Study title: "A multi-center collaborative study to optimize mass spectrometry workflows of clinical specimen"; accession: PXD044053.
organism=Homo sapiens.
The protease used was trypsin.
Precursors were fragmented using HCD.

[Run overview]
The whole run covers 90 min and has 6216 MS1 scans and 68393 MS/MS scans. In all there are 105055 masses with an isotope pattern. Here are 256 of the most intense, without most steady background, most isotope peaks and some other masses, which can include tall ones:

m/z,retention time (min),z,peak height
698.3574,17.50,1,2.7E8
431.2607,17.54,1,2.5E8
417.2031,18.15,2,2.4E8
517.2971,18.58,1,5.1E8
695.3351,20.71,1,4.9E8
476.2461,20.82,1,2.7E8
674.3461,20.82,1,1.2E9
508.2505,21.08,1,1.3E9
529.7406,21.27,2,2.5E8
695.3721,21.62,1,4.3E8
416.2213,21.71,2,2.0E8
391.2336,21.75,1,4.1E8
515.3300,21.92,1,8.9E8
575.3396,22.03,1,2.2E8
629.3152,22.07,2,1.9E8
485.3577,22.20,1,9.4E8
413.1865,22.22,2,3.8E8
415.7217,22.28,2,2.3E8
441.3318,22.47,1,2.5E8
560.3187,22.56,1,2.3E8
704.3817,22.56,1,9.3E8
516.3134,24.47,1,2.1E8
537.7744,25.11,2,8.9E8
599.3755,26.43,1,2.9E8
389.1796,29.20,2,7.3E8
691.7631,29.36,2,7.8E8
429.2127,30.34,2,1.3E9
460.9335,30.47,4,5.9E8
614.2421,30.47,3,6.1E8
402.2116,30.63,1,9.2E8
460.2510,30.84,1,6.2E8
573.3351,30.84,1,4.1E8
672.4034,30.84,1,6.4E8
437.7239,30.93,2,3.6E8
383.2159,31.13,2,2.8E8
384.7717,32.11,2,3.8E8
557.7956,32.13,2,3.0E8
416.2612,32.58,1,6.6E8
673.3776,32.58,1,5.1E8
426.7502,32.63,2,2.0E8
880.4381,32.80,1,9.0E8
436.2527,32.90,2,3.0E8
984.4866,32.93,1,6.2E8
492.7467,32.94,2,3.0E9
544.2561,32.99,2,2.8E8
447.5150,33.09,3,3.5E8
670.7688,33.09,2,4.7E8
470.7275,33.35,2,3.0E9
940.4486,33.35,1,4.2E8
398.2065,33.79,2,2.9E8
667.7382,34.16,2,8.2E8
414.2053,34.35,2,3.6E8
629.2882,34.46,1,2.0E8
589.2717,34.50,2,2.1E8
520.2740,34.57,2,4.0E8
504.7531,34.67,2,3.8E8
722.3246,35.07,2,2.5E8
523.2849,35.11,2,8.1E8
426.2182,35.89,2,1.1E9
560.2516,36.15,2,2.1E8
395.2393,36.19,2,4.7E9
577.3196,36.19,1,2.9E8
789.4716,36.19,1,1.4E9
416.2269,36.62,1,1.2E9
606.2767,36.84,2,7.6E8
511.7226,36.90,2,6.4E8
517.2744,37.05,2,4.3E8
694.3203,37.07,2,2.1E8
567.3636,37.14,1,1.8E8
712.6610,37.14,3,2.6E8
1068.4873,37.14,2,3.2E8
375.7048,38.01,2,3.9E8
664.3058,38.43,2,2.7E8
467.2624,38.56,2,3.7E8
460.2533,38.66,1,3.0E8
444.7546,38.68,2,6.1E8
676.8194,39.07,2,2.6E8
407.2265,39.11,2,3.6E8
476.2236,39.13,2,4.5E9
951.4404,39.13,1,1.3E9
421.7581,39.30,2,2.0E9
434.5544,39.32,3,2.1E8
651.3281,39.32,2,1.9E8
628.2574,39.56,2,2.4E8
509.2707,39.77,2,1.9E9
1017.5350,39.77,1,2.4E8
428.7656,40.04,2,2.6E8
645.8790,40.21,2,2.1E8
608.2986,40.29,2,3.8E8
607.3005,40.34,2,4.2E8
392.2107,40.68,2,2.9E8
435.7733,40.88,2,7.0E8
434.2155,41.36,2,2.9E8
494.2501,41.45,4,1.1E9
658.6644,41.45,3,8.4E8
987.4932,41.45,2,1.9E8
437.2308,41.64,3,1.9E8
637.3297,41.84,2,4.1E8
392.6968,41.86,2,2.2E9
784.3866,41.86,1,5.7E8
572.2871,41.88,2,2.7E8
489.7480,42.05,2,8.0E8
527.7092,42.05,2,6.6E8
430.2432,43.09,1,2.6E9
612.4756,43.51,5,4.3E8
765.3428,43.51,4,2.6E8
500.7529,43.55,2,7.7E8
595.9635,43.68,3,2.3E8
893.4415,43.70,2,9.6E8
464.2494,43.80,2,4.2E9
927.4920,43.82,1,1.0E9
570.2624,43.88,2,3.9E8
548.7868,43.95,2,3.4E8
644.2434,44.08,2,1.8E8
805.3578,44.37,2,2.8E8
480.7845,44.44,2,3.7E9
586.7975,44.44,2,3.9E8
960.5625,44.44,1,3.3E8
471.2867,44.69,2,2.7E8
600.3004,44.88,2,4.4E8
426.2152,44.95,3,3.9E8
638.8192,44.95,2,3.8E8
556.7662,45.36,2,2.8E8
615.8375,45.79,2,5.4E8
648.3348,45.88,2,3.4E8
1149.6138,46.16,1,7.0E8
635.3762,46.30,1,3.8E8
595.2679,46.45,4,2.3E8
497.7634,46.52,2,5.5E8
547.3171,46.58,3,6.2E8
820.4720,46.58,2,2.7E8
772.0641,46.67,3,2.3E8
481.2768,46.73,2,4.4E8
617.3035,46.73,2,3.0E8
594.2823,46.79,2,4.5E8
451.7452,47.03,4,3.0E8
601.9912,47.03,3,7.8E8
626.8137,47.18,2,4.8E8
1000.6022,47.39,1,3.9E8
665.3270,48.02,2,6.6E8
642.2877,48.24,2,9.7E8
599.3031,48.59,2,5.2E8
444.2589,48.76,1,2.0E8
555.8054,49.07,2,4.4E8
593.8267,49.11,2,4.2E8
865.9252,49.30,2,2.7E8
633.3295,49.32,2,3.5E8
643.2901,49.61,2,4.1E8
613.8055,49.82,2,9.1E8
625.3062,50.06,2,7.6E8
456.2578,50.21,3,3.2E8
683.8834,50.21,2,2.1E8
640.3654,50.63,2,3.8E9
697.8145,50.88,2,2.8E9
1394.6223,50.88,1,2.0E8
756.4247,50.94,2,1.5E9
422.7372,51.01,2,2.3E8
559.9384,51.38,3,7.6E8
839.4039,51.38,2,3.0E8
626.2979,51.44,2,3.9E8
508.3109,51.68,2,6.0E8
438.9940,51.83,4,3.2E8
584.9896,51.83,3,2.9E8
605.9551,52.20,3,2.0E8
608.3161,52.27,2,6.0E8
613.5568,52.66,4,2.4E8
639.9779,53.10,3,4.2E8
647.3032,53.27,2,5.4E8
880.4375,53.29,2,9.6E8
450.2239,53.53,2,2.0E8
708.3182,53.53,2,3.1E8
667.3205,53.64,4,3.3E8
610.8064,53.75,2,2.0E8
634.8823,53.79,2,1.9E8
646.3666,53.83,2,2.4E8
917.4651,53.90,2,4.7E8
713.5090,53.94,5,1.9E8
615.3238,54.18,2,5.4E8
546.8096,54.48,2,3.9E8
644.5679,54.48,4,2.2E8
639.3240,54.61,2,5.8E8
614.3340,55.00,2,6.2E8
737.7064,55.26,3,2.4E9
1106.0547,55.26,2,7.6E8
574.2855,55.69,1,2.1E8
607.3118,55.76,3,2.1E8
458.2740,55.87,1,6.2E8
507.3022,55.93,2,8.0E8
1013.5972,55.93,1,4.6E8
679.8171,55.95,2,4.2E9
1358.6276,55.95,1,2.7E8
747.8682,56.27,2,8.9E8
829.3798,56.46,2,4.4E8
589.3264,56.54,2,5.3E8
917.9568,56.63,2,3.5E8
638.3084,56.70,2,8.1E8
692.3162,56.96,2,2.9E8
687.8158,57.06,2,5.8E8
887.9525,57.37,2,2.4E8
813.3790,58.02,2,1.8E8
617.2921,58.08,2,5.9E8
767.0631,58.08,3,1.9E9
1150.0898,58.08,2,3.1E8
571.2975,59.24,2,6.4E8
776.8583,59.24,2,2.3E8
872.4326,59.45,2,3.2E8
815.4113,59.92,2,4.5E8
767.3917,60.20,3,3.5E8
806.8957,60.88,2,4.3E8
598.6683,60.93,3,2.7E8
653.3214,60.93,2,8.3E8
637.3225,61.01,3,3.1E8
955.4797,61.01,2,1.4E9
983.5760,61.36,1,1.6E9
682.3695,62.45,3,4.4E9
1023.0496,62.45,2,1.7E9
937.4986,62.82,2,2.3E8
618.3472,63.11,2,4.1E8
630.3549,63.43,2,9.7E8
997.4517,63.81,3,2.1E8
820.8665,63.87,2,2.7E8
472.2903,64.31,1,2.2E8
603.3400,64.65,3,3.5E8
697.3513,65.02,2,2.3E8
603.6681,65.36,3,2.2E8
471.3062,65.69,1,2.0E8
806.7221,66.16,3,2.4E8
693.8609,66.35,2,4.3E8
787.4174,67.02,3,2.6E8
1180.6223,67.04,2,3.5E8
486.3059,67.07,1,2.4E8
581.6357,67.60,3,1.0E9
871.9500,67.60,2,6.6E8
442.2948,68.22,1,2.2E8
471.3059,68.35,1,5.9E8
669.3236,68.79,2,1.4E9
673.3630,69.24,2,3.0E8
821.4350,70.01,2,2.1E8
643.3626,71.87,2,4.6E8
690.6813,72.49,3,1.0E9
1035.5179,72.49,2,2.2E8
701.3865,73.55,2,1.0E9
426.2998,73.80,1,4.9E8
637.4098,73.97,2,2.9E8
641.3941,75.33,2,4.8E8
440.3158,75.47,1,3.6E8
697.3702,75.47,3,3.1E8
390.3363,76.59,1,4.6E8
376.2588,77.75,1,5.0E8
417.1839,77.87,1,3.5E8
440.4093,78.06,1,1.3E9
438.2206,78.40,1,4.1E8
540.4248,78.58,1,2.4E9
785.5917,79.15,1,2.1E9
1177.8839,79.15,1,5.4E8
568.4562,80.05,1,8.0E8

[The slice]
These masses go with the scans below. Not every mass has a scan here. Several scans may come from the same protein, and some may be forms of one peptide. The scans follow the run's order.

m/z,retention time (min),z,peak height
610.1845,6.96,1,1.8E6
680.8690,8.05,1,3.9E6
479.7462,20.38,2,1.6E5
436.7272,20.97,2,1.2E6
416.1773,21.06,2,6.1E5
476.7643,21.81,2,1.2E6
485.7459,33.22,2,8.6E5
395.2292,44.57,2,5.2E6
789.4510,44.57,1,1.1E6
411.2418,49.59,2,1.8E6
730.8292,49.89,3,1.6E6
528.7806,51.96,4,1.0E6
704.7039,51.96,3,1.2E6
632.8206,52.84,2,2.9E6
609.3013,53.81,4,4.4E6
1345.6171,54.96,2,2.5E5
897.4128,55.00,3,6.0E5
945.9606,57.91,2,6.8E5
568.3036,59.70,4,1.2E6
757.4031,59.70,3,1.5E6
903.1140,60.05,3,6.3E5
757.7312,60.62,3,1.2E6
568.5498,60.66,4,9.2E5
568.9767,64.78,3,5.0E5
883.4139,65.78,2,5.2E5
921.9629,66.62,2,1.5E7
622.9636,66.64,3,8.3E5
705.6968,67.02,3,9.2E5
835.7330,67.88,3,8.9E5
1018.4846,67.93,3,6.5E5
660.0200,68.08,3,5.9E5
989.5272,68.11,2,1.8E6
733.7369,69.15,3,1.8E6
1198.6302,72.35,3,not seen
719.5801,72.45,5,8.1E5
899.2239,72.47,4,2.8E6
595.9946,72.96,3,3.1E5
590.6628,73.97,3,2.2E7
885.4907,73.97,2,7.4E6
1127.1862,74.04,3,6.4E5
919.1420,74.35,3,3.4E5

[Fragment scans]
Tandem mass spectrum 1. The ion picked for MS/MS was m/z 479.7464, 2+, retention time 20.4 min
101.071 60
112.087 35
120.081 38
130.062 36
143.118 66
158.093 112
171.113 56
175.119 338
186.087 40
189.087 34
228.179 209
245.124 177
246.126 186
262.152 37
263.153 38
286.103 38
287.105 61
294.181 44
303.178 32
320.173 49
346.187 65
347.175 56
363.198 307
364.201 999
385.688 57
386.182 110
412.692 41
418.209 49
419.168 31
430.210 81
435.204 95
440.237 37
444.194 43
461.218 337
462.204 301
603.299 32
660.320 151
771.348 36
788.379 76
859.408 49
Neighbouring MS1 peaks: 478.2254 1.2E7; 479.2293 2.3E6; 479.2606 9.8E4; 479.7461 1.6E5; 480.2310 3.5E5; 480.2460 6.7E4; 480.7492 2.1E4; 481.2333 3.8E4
Candidate peptides:
- VAQGYHQR: 0.99
Protein: Sodium/potassium/calcium exchanger 2 (SLC24A2, Q9UI40)
Peak assignments:
175.119: y1 +R
303.178: y2 +Q
440.237: y3 +H
603.299: y4 +Y
660.320: y5 +G
788.379: y6 +Q
859.408: y7 +A
430.210: y7++
171.113: b2 +VA
158.093: y1-NH3
771.348: y6-NH3
386.182: y6-NH3++
143.118: a2
101.071: Q immonium
112.087: R-NH3 immonium

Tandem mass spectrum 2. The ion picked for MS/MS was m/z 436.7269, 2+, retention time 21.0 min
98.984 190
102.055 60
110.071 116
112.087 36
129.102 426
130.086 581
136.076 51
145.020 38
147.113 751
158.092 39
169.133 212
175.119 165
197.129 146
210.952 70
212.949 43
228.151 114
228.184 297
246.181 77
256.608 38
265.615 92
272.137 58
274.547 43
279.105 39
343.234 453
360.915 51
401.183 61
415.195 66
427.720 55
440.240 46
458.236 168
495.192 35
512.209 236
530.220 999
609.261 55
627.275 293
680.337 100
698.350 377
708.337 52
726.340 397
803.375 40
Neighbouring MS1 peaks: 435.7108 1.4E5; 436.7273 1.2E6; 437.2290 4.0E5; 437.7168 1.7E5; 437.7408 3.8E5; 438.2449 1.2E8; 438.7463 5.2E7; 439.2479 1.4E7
Candidate peptides:
- EERDPVK: 0.90
Protein: Contactin-2 (CNTN2, Q02246)
Peak assignments:
147.113: y1 +K
246.181: y2 +V
343.234: y3 +P
415.195: b3 +EER
530.220: b4 +D
265.615: b4++
627.275: b5 +P
726.340: b6 +V
129.102: y1-H2O
130.086: y1-NH3
512.209: b4-H2O
256.608: b4-H2O++
609.261: b5-H2O
708.337: b6-H2O
102.055: a1
698.350: a6
427.720: p-H2O++
169.133: PV-CO internal
197.129: PV internal
272.137: RD internal
112.087: R-NH3 immonium

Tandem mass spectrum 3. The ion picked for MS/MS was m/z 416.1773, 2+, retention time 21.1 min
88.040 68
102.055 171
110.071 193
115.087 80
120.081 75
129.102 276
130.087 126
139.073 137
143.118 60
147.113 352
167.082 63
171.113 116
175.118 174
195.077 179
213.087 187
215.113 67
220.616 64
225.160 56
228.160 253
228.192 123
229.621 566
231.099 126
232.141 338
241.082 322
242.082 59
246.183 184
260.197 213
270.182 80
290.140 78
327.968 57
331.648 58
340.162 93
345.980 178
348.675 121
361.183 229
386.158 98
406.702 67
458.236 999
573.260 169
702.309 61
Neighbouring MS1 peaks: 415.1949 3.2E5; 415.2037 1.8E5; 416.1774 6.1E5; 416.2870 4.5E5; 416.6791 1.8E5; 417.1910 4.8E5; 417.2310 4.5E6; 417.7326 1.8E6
Candidate peptides:
- EEDPEGR: 0.99
Protein: Brevican core protein (BCAN, Q96GW7)
Peak assignments:
175.118: y1 +R
232.141: y2 +G
361.183: y3 +E
458.236: y4 +P
229.621: y4++
573.260: y5 +D
702.309: y6 +E
215.113: y2-NH3
220.616: y4-H2O++
241.082: b2-H2O
102.055: a1
231.099: a2
213.087: DP internal
88.040: D immonium

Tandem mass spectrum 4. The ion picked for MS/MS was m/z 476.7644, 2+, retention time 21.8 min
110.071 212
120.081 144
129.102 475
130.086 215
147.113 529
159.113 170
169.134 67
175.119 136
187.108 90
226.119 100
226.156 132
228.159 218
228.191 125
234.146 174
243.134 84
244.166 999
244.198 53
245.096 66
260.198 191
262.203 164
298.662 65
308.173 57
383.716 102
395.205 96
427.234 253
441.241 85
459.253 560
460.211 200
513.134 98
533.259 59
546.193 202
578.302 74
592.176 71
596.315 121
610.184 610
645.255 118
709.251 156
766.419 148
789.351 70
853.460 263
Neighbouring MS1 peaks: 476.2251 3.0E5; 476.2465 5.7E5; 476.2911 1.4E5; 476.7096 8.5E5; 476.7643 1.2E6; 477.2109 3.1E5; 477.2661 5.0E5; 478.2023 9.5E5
Candidate peptides:
- VSGLHPNTK: 0.98
Protein: Contactin-2 (CNTN2, Q02246)
Peak assignments:
147.113: y1 +K
459.253: y4 +PNT
596.315: y5 +H
298.662: y5++
766.419: y7 +GL
383.716: y7++
853.460: y8 +S
427.234: y8++
187.108: b2 +VS
129.102: y1-H2O
130.086: y1-NH3
441.241: y4-H2O
578.302: y5-H2O
226.119: b3-H2O
395.205: b8-NH3++
159.113: a2
308.173: GLH internal
110.071: H immonium

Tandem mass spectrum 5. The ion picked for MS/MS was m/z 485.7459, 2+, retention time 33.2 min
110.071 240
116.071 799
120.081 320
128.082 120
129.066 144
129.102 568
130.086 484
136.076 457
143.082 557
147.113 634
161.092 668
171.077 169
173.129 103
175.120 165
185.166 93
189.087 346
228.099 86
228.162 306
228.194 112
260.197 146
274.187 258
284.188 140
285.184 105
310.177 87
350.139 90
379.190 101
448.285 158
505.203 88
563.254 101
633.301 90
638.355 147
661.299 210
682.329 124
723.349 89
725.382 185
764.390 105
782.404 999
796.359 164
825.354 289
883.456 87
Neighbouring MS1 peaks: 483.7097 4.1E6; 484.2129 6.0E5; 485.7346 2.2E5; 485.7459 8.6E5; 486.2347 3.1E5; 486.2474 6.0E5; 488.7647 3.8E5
Candidate peptides:
- STGSW(+3.99)STLK: 0.90
Protein: Complement factor B (CFB, P00751)
Peak assignments:
147.113: y1 +K
260.197: y2 +L
638.355: y5 +W(+3.99)ST
725.382: y6 +S
782.404: y7 +G
883.456: y8 +T
189.087: b2 +ST
129.102: y1-H2O
130.086: y1-NH3
764.390: y7-H2O
171.077: b2-H2O
228.099: b3-H2O
505.203: b5-H2O
161.092: a2

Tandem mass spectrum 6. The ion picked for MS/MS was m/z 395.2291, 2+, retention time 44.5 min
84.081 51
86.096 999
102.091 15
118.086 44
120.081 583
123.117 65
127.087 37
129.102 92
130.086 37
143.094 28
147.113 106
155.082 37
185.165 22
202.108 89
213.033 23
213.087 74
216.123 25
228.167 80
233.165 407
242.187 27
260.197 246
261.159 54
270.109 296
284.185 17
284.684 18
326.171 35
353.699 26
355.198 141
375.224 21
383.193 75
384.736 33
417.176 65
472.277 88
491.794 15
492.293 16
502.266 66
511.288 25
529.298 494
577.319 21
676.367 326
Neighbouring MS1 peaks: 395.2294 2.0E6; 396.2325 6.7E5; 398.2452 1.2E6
Candidate peptides:
- LFGPDLK: 0.98
Protein: Alpha-2-antiplasmin (SERPINF2, P08697)
Peak assignments:
147.113: y1 +K
260.197: y2 +L
375.224: y3 +D
472.277: y4 +P
529.298: y5 +G
676.367: y6 +F
261.159: b2 +LF
129.102: y1-H2O
130.086: y1-NH3
242.187: y2-H2O
511.288: y5-H2O
233.165: a2
127.087: GP-CO internal
155.082: GP internal
213.087: PD internal
270.109: GPD internal
326.171: PDL internal
383.193: GPDL internal
417.176: FGPD internal
84.081: K-NH3 immonium
86.096: L/I immonium
120.081: F immonium

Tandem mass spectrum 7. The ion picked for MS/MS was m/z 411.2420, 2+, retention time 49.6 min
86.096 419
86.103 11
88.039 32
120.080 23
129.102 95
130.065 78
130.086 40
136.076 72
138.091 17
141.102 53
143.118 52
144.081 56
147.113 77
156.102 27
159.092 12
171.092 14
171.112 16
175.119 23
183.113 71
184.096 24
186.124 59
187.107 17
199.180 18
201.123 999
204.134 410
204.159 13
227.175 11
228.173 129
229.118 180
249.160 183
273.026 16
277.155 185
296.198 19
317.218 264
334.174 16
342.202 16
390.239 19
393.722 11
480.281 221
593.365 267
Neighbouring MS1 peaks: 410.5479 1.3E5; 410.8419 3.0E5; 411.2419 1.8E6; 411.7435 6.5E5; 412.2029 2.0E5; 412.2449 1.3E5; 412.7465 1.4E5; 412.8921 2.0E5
Candidate peptides:
- DLLYIGK: 0.98
Protein: Complement factor B (CFB, P00751)
Peak assignments:
147.113: y1 +K
204.134: y2 +G
317.218: y3 +I
480.281: y4 +Y
593.365: y5 +L
229.118: b2 +DL
342.202: b3 +L
129.102: y1-H2O
130.086: y1-NH3
186.124: y2-H2O
187.107: y2-NH3
88.039: a1
201.123: a2
143.118: IG-CO internal
171.112: IG internal
199.180: LL-CO internal
227.175: LL internal
249.160: LY-CO internal
277.155: LY internal
334.174: YIG internal
390.239: LLY internal
86.096: L/I immonium
136.076: Y immonium

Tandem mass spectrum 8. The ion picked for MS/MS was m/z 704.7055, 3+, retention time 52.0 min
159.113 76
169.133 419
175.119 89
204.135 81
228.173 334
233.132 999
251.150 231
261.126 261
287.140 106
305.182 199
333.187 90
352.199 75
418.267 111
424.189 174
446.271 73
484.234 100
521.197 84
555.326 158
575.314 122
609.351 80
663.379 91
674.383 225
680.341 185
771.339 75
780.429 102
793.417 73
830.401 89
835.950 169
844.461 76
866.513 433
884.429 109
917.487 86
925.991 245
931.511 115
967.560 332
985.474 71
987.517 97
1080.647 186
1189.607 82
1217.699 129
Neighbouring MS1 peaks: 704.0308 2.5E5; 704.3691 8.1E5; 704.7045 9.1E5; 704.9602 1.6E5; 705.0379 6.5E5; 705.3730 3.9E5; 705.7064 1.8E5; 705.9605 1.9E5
Candidate peptides:
- M(+15.99)LYQNDLHLTPTLHLTGK selected as M+1: 0.99
Protein: Contactin-2 (CNTN2, Q02246)
Peak assignments:
204.135: y2 +GK
305.182: y3 +T
418.267: y4 +L
555.326: y5 +H
866.513: y8 +PTL
967.560: y9 +T
1080.647: y10 +L
1217.699: y11 +H
609.351: y11++
780.429: y14++ +NDL
844.461: y15++ +Q
925.991: y16++ +Y
261.126: b2 +M(+15.99)L
424.189: b3 +Y
835.950: y15-NH3++
917.487: y16-NH3++
830.401: b7-CH4SO
233.132: a2
251.150: LH internal
352.199: HLT internal
521.197: YQND internal
663.379: PTLHLT internal

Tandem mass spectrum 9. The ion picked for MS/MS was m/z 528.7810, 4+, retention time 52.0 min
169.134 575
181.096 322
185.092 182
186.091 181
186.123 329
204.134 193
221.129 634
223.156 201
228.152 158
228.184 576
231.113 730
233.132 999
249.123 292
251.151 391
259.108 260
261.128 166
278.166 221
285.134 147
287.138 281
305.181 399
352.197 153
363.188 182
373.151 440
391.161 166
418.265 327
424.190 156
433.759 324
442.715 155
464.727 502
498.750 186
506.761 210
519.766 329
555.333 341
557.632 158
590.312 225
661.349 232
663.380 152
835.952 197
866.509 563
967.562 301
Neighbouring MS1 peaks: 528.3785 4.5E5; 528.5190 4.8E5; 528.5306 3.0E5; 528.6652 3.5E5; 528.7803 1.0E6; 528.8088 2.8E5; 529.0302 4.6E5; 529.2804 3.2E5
Candidate peptides:
- M(+15.99)LYQNDLHLTPTLHLTGK selected as M+1: 0.90
Protein: Contactin-2 (CNTN2, Q02246)
Peak assignments:
204.134: y2 +GK
305.181: y3 +T
418.265: y4 +L
555.333: y5 +H
278.166: y5++
866.509: y8 +PTL
433.759: y8++
967.562: y9 +T
261.128: b2 +M(+15.99)L
424.190: b3 +Y
186.123: y2-H2O
835.952: y15-NH3++
233.132: a2
352.197: HLT internal
663.380: PTLHLT internal

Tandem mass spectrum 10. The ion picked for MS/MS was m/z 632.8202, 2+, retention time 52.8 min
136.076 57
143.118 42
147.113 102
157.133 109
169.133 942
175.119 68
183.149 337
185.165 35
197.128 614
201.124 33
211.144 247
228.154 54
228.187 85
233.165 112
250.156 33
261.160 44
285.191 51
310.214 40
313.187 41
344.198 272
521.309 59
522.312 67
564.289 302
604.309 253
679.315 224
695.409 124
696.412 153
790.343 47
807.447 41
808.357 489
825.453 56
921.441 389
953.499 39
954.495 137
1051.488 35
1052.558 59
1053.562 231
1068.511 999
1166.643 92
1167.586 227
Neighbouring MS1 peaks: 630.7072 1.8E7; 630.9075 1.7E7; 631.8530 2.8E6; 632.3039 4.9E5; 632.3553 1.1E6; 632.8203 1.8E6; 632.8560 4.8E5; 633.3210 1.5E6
Candidate peptides:
- PVFIEDANFGR: 0.99
Protein: Voltage-dependent calcium channel subunit alpha-2/delta-1 (CACNA2D1, P54289)
Peak assignments:
175.119: y1 +R
564.289: y5
679.315: y6 +D
808.357: y7 +E
921.441: y8 +I
1068.511: y9 +F
1167.586: y10 +V
197.128: b2 +PV
344.198: b3 +F
790.343: y7-H2O
1051.488: y9-NH3
169.133: a2
233.165: FI-CO internal
261.160: FI internal

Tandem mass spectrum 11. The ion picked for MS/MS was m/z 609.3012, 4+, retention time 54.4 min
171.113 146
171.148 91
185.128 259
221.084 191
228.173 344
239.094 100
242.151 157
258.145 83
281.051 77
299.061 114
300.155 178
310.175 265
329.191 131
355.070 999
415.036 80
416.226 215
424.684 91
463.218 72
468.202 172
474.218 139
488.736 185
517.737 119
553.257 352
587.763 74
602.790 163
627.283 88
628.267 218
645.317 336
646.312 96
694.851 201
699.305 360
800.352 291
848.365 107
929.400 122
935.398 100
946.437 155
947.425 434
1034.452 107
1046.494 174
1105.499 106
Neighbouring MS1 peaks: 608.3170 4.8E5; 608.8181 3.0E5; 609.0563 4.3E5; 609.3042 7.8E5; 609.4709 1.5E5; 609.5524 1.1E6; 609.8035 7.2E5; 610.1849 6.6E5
Candidate peptides:
- SFNSDSPSIIGVPSETQTSPVER: 0.60
- other: 0.40
Protein: Uncharacterized protein KIAA1958 (KIAA1958, Q8N8K9), if the peptide is right
Peak assignments:
1046.494: y9
935.398: b9
1105.499: b11 +IG

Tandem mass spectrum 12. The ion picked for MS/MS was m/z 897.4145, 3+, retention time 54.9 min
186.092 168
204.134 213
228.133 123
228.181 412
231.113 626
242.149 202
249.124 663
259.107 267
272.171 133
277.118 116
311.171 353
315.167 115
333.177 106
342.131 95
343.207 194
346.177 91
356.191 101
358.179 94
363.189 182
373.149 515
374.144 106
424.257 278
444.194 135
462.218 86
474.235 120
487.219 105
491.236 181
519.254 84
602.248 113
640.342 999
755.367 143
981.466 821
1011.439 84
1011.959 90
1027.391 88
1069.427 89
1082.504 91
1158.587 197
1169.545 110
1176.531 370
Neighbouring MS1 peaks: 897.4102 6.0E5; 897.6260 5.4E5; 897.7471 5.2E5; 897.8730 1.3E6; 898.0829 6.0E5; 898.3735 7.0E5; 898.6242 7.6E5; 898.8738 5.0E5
Candidate peptides:
- GAIYSIPIM(+15.99)EDGGGGSSTPEDPAEAPR: 0.90
Protein: Brevican core protein (BCAN, Q96GW7)
Peak assignments:
272.171: y2 +PR
343.207: y3 +A
640.342: y6 +PAE
755.367: y7 +D
981.466: y9 +PE
491.236: y9++
1082.504: y10 +T
1169.545: y11 +S
242.149: b3 +GAI
474.235: b5-H2O
342.131: PED internal
358.179: PIM(+15.99) internal
487.219: PIM(+15.99)E internal
602.248: PIM(+15.99)ED internal

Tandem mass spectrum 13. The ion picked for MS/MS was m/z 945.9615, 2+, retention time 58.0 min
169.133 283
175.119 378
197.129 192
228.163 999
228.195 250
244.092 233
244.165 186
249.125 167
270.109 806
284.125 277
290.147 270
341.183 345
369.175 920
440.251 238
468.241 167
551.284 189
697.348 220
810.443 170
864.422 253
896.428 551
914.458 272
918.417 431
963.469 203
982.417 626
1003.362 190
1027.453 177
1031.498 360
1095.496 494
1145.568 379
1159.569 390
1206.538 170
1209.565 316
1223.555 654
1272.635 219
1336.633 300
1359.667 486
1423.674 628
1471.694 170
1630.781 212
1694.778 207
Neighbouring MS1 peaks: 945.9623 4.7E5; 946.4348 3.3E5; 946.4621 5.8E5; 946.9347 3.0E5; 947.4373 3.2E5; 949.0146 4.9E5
Candidate peptides:
- VPGDVSLQLSTLEM(+15.99)DDR: 0.99
Protein: V-set and immunoglobulin domain-containing protein 4 (VSIG4, Q9Y279)
Peak assignments:
175.119: y1 +R
290.147: y2 +D
982.417: y8
1095.496: y9 +L
1223.555: y10 +Q
1336.633: y11 +L
1423.674: y12 +S
1694.778: y15 +GDV
896.428: y16++ +P
197.129: b2 +VP
369.175: b4 +GD
468.241: b5 +V
918.417: y8-CH4SO
1031.498: y9-CH4SO
1206.538: y10-NH3
1272.635: y11-CH4SO
1359.667: y12-CH4SO
1630.781: y15-CH4SO
864.422: y16-CH4SO++
169.133: a2
341.183: a4
440.251: a5
270.109: PGD internal

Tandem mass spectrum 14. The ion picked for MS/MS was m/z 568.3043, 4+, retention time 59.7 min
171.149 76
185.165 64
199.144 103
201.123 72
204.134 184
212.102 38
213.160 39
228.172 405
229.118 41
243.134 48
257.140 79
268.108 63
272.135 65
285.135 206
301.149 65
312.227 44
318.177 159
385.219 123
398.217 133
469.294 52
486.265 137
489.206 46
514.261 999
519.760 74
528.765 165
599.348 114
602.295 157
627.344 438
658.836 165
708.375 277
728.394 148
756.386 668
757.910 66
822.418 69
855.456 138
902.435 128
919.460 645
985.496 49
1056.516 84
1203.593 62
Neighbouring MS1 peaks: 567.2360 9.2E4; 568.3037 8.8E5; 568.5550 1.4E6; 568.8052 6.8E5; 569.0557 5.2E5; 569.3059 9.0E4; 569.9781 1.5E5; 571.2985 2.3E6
Candidate peptides:
- RDLEIEVVLFHPNYNINGK: 0.99
Protein: Complement factor B (CFB, P00751)
Peak assignments:
204.134: y2 +GK
318.177: y3 +N
919.460: y8
1056.516: y9 +H
528.765: y9++
1203.593: y10 +F
602.295: y10++
658.836: y11++ +L
757.910: y13++ +VV
272.135: b2 +RD
385.219: b3 +L
514.261: b4 +E
627.344: b5 +I
756.386: b6 +E
855.456: b7 +V
301.149: y3-NH3
902.435: y8-NH3
486.265: a4
599.348: a5
728.394: a6
171.149: VV-CO internal
185.165: VL-CO internal
199.144: VV internal
201.123: DL-CO internal
212.102: PN internal
213.160: VL internal
229.118: DL internal
243.134: LE internal
257.140: FH-CO internal
285.135: FH internal
312.227: VVL internal
398.217: LFH internal
489.206: PNYN internal

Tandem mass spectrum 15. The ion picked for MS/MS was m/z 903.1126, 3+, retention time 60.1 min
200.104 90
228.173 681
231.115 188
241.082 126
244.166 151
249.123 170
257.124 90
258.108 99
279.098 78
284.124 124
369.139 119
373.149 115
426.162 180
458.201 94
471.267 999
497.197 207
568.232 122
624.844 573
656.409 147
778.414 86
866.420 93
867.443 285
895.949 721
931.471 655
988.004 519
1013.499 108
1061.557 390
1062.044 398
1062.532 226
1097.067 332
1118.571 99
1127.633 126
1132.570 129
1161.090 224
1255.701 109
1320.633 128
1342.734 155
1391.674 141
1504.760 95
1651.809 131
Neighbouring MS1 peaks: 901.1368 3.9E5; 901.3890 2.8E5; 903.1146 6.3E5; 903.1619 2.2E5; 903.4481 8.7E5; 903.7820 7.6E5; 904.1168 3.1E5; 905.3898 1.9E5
Candidate peptides:
- EEQGAAFLAGPSWDLPAAPGRDPAAGR: 0.90
Protein: Prosaposin receptor GPR37 (GPR37, O15354)
Peak assignments:
471.267: y5
624.844: y13++
867.443: y17++
895.949: y18++ +G
931.471: y19++ +A
988.004: y20++ +L
1061.557: y21++ +F
1097.067: y22++ +A
1132.570: y23++ +A
1161.090: y24++ +G
1118.571: y12-NH3
241.082: b2-H2O
369.139: b3-H2O
426.162: b4-H2O
497.197: b5-H2O
568.232: b6-H2O
200.104: GAA internal
257.124: QGA internal
258.108: EQ internal
284.124: DPA internal

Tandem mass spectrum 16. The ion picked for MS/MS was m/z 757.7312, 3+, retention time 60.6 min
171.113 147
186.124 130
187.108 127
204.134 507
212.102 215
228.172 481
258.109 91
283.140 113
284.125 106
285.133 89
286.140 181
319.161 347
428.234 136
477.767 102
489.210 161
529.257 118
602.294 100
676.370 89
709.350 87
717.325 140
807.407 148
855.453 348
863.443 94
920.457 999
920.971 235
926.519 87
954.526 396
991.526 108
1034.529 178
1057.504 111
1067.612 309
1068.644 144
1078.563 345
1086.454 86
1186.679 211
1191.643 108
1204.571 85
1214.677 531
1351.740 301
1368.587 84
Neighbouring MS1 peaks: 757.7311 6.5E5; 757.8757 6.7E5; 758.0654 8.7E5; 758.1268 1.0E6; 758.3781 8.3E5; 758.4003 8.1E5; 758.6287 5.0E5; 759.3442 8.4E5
Compared with scan 14, this peptide measures about 0.98 Da heavier. Shared peaks include scan 14's b7 and y2. Moved by the same mass, divided by the ion's charge: that scan's y3 to 319.161, y8 to 920.457, y9 to 1057.504, y9++ to 529.257, y10 to 1204.571.
Candidate peptides:
- RDLEIEVVLFHPNYNIN(+0.98)GK: 0.99
Protein: Complement factor B (CFB, P00751)
Peak assignments:
204.134: y2 +GK
319.161: y3 +N(+0.98)
709.350: y6 +YNI
920.457: y8 +PN
1057.504: y9 +H
529.257: y9++
1204.571: y10 +F
855.453: b7
428.234: b7++
954.526: b8 +V
477.767: b8++
1067.612: b9 +L
1214.677: b10 +F
1351.740: b11 +H
676.370: b11++
863.443: b14++ +PNY
1034.529: b17++ +NIN(+0.98)
186.124: y2-H2O
187.108: y2-NH3
991.526: y17-H2O++
1186.679: a10
212.102: PN internal
285.133: FH internal
286.140: IN(+0.98)G internal
489.210: PNYN internal
602.294: PNYNI internal
717.325: PNYNIN(+0.98) internal

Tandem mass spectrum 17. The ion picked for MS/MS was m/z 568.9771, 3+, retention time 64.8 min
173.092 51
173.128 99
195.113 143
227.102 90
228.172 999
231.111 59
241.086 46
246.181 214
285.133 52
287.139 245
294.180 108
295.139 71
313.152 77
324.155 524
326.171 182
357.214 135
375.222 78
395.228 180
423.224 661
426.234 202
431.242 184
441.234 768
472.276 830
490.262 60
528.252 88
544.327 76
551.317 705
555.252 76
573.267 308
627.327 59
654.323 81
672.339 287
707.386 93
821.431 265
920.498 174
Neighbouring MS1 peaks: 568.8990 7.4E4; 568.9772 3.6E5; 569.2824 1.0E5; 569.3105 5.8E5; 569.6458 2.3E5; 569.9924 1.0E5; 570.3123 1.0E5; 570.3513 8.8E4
Candidate peptides:
- PNTIM(+15.99)VLVNYIHFK: 0.99
Protein: Thyroxine-binding globulin (SERPINA7, P05543)
Peak assignments:
294.180: y2 +FK
431.242: y3 +H
544.327: y4 +I
707.386: y5 +Y
821.431: y6 +N
920.498: y7 +V
313.152: b3 +PNT
426.234: b4 +I
573.267: b5 +M(+15.99)
672.339: b6 +V
295.139: b3-H2O
555.252: b5-H2O
654.323: b6-H2O
490.262: LVNY internal

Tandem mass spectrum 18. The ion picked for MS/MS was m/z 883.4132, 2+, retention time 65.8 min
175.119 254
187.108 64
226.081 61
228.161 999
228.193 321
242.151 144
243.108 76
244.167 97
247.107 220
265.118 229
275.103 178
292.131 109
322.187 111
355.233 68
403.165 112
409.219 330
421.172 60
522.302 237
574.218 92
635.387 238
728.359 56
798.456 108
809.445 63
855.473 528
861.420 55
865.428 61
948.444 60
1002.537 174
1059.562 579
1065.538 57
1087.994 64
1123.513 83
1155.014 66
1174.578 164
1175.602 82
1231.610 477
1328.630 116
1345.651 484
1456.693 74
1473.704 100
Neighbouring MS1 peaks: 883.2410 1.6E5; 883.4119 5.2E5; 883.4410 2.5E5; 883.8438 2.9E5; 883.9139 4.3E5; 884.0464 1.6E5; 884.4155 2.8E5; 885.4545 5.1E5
Candidate peptides:
- EYQNGDGFGYLLSFR: 0.99
Protein: Contactin-2 (CNTN2, Q02246)
Peak assignments:
175.119: y1 +R
322.187: y2 +F
409.219: y3 +S
522.302: y4 +L
635.387: y5 +L
798.456: y6 +Y
855.473: y7 +G
1002.537: y8 +F
1059.562: y9 +G
1174.578: y10 +D
1231.610: y11 +G
1345.651: y12 +N
1473.704: y13 +Q
421.172: b3 +EYQ
1328.630: y12-NH3
1456.693: y13-NH3
728.359: y13-H2O++
275.103: b2-H2O
403.165: b3-H2O
265.118: a2
243.108: QN internal
292.131: YQ internal

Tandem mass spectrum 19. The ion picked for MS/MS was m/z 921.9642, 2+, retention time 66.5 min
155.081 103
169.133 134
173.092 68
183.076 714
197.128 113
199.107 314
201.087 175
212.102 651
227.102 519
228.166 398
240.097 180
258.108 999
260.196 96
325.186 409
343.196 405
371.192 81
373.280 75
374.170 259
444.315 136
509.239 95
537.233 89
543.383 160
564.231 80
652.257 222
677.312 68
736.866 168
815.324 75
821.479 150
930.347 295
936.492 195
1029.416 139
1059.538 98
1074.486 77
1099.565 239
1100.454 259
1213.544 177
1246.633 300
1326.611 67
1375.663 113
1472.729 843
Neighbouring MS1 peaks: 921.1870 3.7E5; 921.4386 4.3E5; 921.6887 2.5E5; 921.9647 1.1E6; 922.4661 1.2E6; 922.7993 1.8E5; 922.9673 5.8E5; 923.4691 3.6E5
Candidate peptides:
- EAGIPEFYDYDVALIK: 0.99
Protein: Complement factor B (CFB, P00751)
Peak assignments:
260.196: y2 +IK
373.280: y3 +L
444.315: y4 +A
543.383: y5 +V
821.479: y7 +YD
1099.565: y9 +YD
1246.633: y10 +F
1375.663: y11 +E
1472.729: y12 +P
736.866: y12++
201.087: b2 +EA
258.108: b3 +G
371.192: b4 +I
183.076: b2-H2O
240.097: b3-H2O
173.092: a2
343.196: a4
199.107: PE-CO internal
227.102: PE internal
374.170: PEF internal
537.233: PEFY internal
652.257: PEFYD internal
815.324: PEFYDY internal

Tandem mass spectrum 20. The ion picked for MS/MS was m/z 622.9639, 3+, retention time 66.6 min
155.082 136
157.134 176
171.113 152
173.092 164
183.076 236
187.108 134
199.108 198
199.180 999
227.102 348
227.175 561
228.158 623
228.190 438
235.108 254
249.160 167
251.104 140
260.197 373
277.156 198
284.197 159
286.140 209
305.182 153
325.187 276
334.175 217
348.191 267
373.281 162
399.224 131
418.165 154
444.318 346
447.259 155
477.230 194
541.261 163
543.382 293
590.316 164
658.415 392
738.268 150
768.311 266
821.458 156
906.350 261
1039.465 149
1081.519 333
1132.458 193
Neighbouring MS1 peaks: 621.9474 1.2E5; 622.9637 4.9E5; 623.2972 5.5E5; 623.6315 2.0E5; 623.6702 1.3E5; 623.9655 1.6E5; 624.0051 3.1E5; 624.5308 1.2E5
Candidate peptides:
- EAGIPEFYDYDVALIK and an aluminium ion in place of three protons (+23.958 Da), position not fixed by the fragments: 0.40
- other: 0.60
Protein: Complement factor B (CFB, P00751), if the peptide is right
Peak assignments:
260.197: y2 +IK
373.281: y3 +L
444.318: y4 +A
543.382: y5 +V
658.415: y6 +D
768.311: b7
183.076: b2-H2O
173.092: a2
284.197: VAL internal
286.140: DVA internal
399.224: DVAL internal

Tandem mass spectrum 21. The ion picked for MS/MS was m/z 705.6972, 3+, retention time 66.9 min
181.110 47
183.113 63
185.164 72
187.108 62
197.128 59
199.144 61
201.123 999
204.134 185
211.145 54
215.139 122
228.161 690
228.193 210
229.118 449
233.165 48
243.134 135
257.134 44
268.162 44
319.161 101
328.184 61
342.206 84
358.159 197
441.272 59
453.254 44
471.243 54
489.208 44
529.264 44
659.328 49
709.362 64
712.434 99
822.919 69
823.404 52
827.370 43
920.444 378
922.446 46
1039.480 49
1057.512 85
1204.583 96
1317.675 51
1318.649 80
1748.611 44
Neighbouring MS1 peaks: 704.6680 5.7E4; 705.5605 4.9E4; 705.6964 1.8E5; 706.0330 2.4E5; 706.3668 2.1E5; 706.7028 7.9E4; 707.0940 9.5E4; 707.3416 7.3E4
Against scan 16, the neutral mass is about 156.10 Da lighter. Recurring here: that scan's y2, y3, y6, y8, y9, y9++ and y10.
Candidate peptides:
- DLEIEVVLFHPNYNIN(+0.98)GK: 0.98
Protein: Complement factor B (CFB, P00751)
Peak assignments:
204.134: y2 +GK
319.161: y3 +N(+0.98)
709.362: y6 +YNI
823.404: y7 +N
920.444: y8 +P
1057.512: y9 +H
529.264: y9++
1204.583: y10 +F
1317.675: y11 +L
659.328: y11++
822.919: y14++ +EVV
229.118: b2 +DL
358.159: b3 +E
471.243: b4 +I
187.108: y2-NH3
201.123: a2
199.144: VV internal
215.139: LE-CO internal
243.134: LE internal
441.272: IEVV internal
489.208: PNYN internal

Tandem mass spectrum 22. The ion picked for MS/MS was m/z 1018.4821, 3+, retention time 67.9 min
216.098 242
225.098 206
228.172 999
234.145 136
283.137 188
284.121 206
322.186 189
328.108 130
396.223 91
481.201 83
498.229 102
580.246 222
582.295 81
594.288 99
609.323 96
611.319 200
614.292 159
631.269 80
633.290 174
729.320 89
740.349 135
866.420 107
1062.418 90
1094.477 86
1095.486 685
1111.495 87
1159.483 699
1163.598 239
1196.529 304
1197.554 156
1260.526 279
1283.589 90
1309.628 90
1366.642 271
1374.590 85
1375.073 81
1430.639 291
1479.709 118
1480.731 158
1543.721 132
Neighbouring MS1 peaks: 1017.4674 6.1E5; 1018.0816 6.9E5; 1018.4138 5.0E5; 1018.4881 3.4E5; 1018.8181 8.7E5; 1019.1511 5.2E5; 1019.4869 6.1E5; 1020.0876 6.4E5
Candidate peptides:
- TNPANIEGNAETAQVLGLTPWM(+15.99)DYEFR: 0.99
Protein: Contactin-2 (CNTN2, Q02246)
Peak assignments:
322.186: y2 +FR
614.292: y4 +YE
729.320: y5 +D
1062.418: y7 +WM(+15.99)
1159.483: y8 +P
580.246: y8++
1260.526: y9 +T
1430.639: y11 +GL
1543.721: y12 +L
216.098: b2 +TN
498.229: b5 +PAN
611.319: b6 +I
740.349: b7 +E
1111.495: b11
1283.589: b13 +TA
1095.486: y8-CH4SO
1196.529: y9-CH4SO
1366.642: y11-CH4SO
481.201: b5-NH3
594.288: b6-NH3
1094.477: b11-NH3
283.137: NPA internal
396.223: PANI internal

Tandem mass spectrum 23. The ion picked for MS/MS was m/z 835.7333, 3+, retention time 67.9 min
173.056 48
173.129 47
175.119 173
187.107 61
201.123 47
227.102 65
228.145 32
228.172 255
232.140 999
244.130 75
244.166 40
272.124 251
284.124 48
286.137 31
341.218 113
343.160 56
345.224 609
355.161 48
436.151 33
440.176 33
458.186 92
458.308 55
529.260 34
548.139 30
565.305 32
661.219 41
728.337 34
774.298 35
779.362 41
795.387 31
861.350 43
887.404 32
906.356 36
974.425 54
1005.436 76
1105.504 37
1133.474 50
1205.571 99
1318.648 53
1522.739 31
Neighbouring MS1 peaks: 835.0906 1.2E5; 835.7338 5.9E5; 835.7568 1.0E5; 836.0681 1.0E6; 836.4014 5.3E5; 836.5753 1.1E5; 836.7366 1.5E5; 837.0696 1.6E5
Candidate peptides:
- DGVADVSIEDSVISLSGDHC(+47.98)IIGR: 0.35
- other: 0.65
Protein: Superoxide dismutase [Cu-Zn] (SOD1, P00441), if the peptide is right
Peak assignments:
175.119: y1 +R
232.140: y2 +G
345.224: y3 +I
458.308: y4 +I
1005.436: y9
1318.648: y12 +ISL
173.056: b2 +DG
272.124: b3 +V
343.160: b4 +A
458.186: b5 +D
440.176: b5-H2O
244.130: a3
173.129: SI-CO internal
187.107: VS internal
201.123: SI internal
286.137: VAD internal

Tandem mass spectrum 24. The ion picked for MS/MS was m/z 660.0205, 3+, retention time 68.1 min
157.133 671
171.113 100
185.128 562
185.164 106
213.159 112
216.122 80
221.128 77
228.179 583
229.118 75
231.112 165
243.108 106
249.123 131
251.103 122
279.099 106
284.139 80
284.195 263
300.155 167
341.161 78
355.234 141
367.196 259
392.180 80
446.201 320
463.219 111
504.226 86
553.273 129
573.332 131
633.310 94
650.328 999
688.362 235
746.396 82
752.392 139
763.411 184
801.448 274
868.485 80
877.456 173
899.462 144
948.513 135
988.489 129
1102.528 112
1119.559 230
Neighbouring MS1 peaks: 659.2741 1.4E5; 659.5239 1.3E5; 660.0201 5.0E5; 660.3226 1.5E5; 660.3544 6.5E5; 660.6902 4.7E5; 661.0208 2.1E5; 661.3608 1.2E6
Candidate peptides:
- ALVAIDYINQNLPWGYK: 0.99
Protein: Alpha-2-HS-glycoprotein (AHSG, P02765)
Peak assignments:
367.196: y3 +GYK
553.273: y4 +W
650.328: y5 +P
763.411: y6 +L
877.456: y7 +N
1119.559: y9 +NQ
185.128: b2 +AL
284.195: b3 +V
355.234: b4 +A
746.396: b7 +IDY
633.310: y5-NH3
988.489: y8-NH3
1102.528: y9-NH3
157.133: a2
171.113: VA internal
185.164: LV-CO internal
213.159: LV internal
229.118: ID internal
243.108: NQ internal
251.103: DY-CO internal
279.099: DY internal
284.139: PW internal
300.155: AID internal
341.161: PWG internal
392.180: IDY internal
463.219: AIDY internal

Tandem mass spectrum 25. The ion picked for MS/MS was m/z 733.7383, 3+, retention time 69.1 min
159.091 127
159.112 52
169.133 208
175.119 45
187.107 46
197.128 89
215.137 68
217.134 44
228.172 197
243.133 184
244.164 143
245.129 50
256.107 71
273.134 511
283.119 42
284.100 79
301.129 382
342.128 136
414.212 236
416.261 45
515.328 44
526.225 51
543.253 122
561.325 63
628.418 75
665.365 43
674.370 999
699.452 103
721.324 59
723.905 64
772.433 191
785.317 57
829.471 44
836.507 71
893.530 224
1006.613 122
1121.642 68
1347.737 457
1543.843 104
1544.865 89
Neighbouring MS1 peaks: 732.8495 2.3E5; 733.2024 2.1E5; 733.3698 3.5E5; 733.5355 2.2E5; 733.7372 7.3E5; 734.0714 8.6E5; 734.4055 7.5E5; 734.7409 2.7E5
Candidate peptides:
- NWIEIPVPEDIGHALVQIR: 0.99
Protein: Contactin-2 (CNTN2, Q02246)
Peak assignments:
175.119: y1 +R
416.261: y3 +QI
515.328: y4 +V
628.418: y5 +L
699.452: y6 +A
836.507: y7 +H
893.530: y8 +G
1006.613: y9 +I
1121.642: y10 +D
561.325: y10++
1347.737: y12 +PE
674.370: y12++
723.905: y13++ +V
1543.843: y14 +P
772.433: y14++
301.129: b2 +NW
414.212: b3 +I
543.253: b4 +E
665.365: y12-H2O++
283.119: b2-H2O
284.100: b2-NH3
526.225: b4-NH3
273.134: a2
169.133: PV-CO internal
197.128: PV internal
215.137: IE-CO internal
243.133: IE internal
342.128: PED internal
159.091: W immonium

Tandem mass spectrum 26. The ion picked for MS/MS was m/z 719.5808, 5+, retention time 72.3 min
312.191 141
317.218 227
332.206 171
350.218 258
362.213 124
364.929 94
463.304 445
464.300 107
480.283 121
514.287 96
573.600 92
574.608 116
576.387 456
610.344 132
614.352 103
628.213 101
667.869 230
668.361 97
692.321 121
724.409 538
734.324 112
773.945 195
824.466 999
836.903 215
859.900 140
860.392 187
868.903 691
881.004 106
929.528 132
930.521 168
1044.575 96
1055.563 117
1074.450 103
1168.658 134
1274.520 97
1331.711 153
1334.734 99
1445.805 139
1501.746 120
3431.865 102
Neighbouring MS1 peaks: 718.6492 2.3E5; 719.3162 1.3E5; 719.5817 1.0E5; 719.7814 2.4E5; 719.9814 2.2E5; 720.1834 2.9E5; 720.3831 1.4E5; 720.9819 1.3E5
Candidate peptides:
- HVIILM(+15.99)TDGLHNM(+15.99)GGDPITVIDEIRDLLYIGK: 0.90
Protein: Complement factor B (CFB, P00751)
Peak assignments:
317.218: y3 +IGK
480.283: y4 +Y
1334.734: y11
667.869: y11++
724.409: y12++ +I
773.945: y13++ +V
881.004: y15++ +IT
929.528: y16++ +P
350.218: b3 +HVI
463.304: b4 +I
576.387: b5 +L
362.213: b6++ +M(+15.99)
824.466: b7 +T
868.903: b16++
332.206: b3-H2O
859.900: b16-H2O++
860.392: b16-NH3++
312.191: PIT internal

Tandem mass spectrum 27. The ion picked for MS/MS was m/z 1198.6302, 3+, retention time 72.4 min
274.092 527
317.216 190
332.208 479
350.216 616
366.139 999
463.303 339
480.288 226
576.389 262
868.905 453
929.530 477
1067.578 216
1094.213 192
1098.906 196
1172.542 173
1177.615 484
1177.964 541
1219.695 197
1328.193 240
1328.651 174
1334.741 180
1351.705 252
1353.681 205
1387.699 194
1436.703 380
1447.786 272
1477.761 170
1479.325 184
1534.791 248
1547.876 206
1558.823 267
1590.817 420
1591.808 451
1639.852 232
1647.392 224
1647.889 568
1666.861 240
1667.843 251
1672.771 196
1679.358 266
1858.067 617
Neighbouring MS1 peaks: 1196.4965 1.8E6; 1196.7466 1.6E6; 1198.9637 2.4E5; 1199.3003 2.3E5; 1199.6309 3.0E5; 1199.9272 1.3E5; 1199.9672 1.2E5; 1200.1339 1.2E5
The same neutral mass as scan 26, in a different charge state and at about the same time. Recurring here: scan 26's b3, b4, b5, b16++, y3, y4, y11 and y16++.
Candidate peptides:
- HVIILM(+15.99)TDGLHNM(+15.99)GGDPITVIDEIRDLLYIGK: 0.90
Protein: Complement factor B (CFB, P00751)
Peak assignments:
317.216: y3 +IGK
480.288: y4 +Y
1219.695: y10
1334.741: y11 +D
1858.067: y16
929.530: y16++
1328.193: y24++
1679.358: y30++
350.216: b3 +HVI
463.303: b4 +I
576.389: b5 +L
868.905: b16++
332.208: b3-H2O

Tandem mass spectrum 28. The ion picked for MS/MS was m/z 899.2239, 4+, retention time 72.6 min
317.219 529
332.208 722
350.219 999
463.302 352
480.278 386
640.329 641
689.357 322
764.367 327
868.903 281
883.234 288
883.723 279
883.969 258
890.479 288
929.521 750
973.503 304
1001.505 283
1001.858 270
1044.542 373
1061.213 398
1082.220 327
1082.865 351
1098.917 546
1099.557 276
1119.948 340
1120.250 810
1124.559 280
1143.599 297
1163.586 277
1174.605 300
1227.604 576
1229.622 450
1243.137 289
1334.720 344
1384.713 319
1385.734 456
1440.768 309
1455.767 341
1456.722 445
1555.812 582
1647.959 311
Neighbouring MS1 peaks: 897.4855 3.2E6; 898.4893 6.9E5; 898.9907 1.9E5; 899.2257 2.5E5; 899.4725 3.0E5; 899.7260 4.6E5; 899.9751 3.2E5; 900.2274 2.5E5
The same neutral mass as scan 26, in a different charge state and at about the same time. The peaks in common include scan 26's b3, b4, b16++, y3, y4, y11 and y16++.
Candidate peptides:
- HVIILM(+15.99)TDGLHNM(+15.99)GGDPITVIDEIRDLLYIGK: 0.90
Protein: Complement factor B (CFB, P00751)
Peak assignments:
317.219: y3 +IGK
480.278: y4 +Y
1334.720: y11
1647.959: y14 +TVI
929.521: y16++ +PI
1174.605: y21++
1243.137: y22++ +H
1385.734: y25++ +DGL
1044.542: y28+++ +LM(+15.99)T
1082.220: y29+++ +I
350.219: b3 +HVI
463.302: b4 +I
868.903: b16++
332.208: b3-H2O

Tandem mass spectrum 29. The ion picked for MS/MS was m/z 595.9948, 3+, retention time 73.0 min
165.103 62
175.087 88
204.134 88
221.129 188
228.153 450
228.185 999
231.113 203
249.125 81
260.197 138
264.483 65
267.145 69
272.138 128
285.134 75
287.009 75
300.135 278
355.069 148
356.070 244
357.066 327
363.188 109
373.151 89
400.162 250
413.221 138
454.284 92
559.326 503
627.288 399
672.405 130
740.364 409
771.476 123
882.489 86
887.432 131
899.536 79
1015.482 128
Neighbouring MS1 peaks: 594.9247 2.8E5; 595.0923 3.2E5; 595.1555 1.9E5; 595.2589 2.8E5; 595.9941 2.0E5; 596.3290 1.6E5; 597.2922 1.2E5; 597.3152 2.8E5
Candidate peptides:
- DFHINLFQVLPW(+15.99)LK: 0.50
- DFHINLFQVLP(+15.99)WLK: 0.25
- other: 0.25
Same sequence; the site is what is uncertain.
Protein: Complement factor B (CFB, P00751), if the peptide is right
Peak assignments (top candidate):
260.197: y2 +LK
559.326: y4 +PW(+15.99)
672.405: y5 +L
771.476: y6 +V
899.536: y7 +Q
400.162: b3 +DFH
627.288: b5 +IN
740.364: b6 +L
887.432: b7 +F
1015.482: b8 +Q
413.221: LPW(+15.99) internal

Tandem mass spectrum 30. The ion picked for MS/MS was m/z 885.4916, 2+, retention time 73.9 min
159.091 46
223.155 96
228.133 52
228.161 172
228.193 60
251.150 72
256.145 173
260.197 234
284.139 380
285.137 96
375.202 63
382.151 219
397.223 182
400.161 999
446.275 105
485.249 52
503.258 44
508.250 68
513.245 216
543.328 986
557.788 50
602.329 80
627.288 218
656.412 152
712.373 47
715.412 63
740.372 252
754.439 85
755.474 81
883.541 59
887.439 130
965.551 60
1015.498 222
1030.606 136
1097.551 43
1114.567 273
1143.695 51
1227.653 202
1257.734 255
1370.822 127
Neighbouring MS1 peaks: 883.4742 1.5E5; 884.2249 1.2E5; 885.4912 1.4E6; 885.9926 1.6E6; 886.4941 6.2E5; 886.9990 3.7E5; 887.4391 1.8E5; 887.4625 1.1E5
Candidate peptides:
- DFHINLFQVLPWLK: 0.99
Protein: Complement factor B (CFB, P00751)
Peak assignments:
260.197: y2 +LK
446.275: y3 +W
543.328: y4 +P
656.412: y5 +L
755.474: y6 +V
883.541: y7 +Q
1030.606: y8 +F
1143.695: y9 +L
1257.734: y10 +N
1370.822: y11 +I
754.439: y12++ +H
400.161: b3 +DFH
513.245: b4 +I
627.288: b5 +N
740.372: b6 +L
887.439: b7 +F
1015.498: b8 +Q
508.250: b8++
1114.567: b9 +V
557.788: b9++
1227.653: b10 +L
382.151: b3-H2O
485.249: a4
712.373: a6
223.155: HI-CO internal
228.133: IN internal
251.150: HI internal
256.145: PW-CO internal
284.139: PW internal
375.202: NLF internal
397.223: LPW internal
503.258: NLFQ internal
159.091: W immonium

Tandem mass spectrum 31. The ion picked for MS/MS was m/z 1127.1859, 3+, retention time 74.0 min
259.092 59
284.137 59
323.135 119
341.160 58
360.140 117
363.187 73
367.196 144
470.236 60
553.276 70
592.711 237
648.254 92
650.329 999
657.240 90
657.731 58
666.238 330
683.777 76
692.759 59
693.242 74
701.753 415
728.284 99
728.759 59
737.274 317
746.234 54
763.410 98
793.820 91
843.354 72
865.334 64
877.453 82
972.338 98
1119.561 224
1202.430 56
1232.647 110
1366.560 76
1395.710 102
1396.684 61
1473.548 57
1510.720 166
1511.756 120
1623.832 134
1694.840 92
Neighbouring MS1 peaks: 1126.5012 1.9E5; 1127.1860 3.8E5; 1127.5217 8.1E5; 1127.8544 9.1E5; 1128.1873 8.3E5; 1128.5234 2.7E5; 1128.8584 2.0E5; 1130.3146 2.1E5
Candidate peptides:
- QP(+15.99)NC(+57.02)DDPETEEAALVAIDYINQNLPWGYK: 0.40
- QPNC(+57.02)DDP(+15.99)ETEEAALVAIDYINQNLPWGYK: 0.25
- other: 0.35
Same sequence; the site is what is uncertain.
Protein: Alpha-2-HS-glycoprotein (AHSG, P02765), if the peptide is right
Peak assignments (top candidate):
367.196: y3 +GYK
553.276: y4 +W
650.329: y5 +P
763.410: y6 +L
877.453: y7 +N
1119.561: y9 +NQ
1232.647: y10 +I
1395.710: y11 +Y
1510.720: y12 +D
1623.832: y13 +I
1694.840: y14 +A
746.234: b6
972.338: b8 +PE
1202.430: b10 +TE
1473.548: b13 +EAA
259.092: EE internal
284.137: PW internal
341.160: PWG internal
360.140: ETE internal
470.236: INQN internal

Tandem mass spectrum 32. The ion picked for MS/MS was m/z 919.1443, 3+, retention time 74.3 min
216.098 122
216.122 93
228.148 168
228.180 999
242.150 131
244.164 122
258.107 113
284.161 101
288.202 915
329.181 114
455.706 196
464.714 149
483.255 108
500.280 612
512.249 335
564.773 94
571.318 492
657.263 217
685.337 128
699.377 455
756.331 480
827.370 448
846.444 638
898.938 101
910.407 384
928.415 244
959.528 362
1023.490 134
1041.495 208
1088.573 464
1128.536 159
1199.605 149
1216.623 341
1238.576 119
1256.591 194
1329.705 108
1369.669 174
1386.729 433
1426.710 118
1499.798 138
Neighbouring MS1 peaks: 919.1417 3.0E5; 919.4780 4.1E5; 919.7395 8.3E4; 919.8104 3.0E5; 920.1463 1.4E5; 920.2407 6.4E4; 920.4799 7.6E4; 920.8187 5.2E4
Candidate peptides:
- H(+15.99)QM(+15.99)DLVATLSQLGLQELFQAPDLR: 0.70
- other: 0.30
Protein: Alpha-2-antiplasmin (SERPINF2, P08697), if the peptide is right
Peak assignments:
288.202: y2 +LR
500.280: y4 +PD
571.318: y5 +A
699.377: y6 +Q
846.444: y7 +F
959.528: y8 +L
1088.573: y9 +E
1216.623: y10 +Q
1329.705: y11 +L
1386.729: y12 +G
1499.798: y13 +L
657.263: b5
756.331: b6 +V
827.370: b7 +A
928.415: b8 +T
464.714: b8++
1041.495: b9 +L
1128.536: b10 +S
564.773: b10++
1256.591: b11 +Q
1369.669: b12 +L
685.337: b12++
1426.710: b13 +G
898.938: b16++ +LQE
483.255: y4-NH3
1199.605: y10-NH3
910.407: b8-H2O
455.706: b8-H2O++
1023.490: b9-H2O
512.249: b9-H2O++
1238.576: b11-H2O
216.098: SQ internal
242.150: QL internal
258.107: QE internal
329.181: LSQ internal

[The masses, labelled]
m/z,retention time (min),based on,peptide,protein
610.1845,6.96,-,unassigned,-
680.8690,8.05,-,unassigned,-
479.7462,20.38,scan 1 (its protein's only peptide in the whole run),VAQGYHQR,SLC24A2 (rests on one peptide)
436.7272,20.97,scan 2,EERDPVK,CNTN2
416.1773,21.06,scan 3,EEDPEGR,BCAN
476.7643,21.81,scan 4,VSGLHPNTK,CNTN2
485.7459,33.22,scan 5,STGSW(+3.99)STLK,CFB
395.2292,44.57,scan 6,LFGPDLK,SERPINF2
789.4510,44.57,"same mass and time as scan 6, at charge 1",LFGPDLK,SERPINF2
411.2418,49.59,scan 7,DLLYIGK,CFB
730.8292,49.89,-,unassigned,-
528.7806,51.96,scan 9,M(+15.99)LYQNDLHLTPTLHLTGK selected as M+1,CNTN2
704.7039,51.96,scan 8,M(+15.99)LYQNDLHLTPTLHLTGK selected as M+1,CNTN2
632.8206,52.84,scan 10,PVFIEDANFGR,CACNA2D1
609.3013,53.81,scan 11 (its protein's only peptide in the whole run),SFNSDSPSIIGVPSETQTSPVER (uncertain),"KIAA1958, if the peptide is right (rests on one peptide)"
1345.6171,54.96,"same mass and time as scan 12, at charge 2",GAIYSIPIM(+15.99)EDGGGGSSTPEDPAEAPR,BCAN
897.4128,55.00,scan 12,GAIYSIPIM(+15.99)EDGGGGSSTPEDPAEAPR,BCAN
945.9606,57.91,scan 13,VPGDVSLQLSTLEM(+15.99)DDR,VSIG4
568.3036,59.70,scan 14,RDLEIEVVLFHPNYNINGK,CFB
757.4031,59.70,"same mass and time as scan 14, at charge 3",RDLEIEVVLFHPNYNINGK,CFB
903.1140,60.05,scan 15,EEQGAAFLAGPSWDLPAAPGRDPAAGR,GPR37
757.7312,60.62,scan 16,RDLEIEVVLFHPNYNIN(+0.98)GK,CFB
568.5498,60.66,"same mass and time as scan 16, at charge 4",RDLEIEVVLFHPNYNIN(+0.98)GK,CFB
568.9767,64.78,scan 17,PNTIM(+15.99)VLVNYIHFK,SERPINA7
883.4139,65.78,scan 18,EYQNGDGFGYLLSFR,CNTN2
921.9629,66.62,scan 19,EAGIPEFYDYDVALIK,CFB
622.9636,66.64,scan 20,EAGIPEFYDYDVALIK + an aluminium ion in place of three protons (+23.958 Da) (site open) (only a guess),"CFB, if the peptide is right"
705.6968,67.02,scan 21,DLEIEVVLFHPNYNIN(+0.98)GK,CFB
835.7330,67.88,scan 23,DGVADVSIEDSVISLSGDHC(+47.98)IIGR (only a guess),"SOD1, if the peptide is right"
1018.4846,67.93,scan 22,TNPANIEGNAETAQVLGLTPWM(+15.99)DYEFR,CNTN2
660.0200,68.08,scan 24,ALVAIDYINQNLPWGYK,AHSG
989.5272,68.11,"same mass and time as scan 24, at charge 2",ALVAIDYINQNLPWGYK,AHSG
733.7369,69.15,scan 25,NWIEIPVPEDIGHALVQIR,CNTN2
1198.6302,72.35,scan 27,HVIILM(+15.99)TDGLHNM(+15.99)GGDPITVIDEIRDLLYIGK,CFB
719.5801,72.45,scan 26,HVIILM(+15.99)TDGLHNM(+15.99)GGDPITVIDEIRDLLYIGK,CFB
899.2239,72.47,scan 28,HVIILM(+15.99)TDGLHNM(+15.99)GGDPITVIDEIRDLLYIGK,CFB
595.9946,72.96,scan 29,DFHINLFQVLPW(+15.99)LK (uncertain),"CFB, if the peptide is right"
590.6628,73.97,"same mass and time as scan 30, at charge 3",DFHINLFQVLPWLK,CFB
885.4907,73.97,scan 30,DFHINLFQVLPWLK,CFB
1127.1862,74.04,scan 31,QP(+15.99)NC(+57.02)DDPETEEAALVAIDYINQNLPWGYK (only a guess),"AHSG, if the peptide is right"
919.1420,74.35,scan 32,H(+15.99)QM(+15.99)DLVATLSQLGLQELFQAPDLR (uncertain),"SERPINF2, if the peptide is right"

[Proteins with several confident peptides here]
- Scans 2, 4, 8, 9, 18, 22 and 25: 6 peptides of Contactin-2 (CNTN2, Q02246). These scans cover residues 138-144, 658-684, 737-751, 875-883 and 949-985 of its 1040 residues.
- Scans 3 and 12: 2 peptides of Brevican core protein (BCAN, Q96GW7). These scans cover residues 403-429 and 883-889 of its 911 residues.
- Scans 5, 7, 14, 16, 19, 21, 26, 27, 28 and 30: 7 peptides of Complement factor B (CFB, P00751). These scans cover residues 78-86, 382-413, 546-564, 566-581 and 740-753 of its 764 residues. Scans 20 and 29 may belong here too.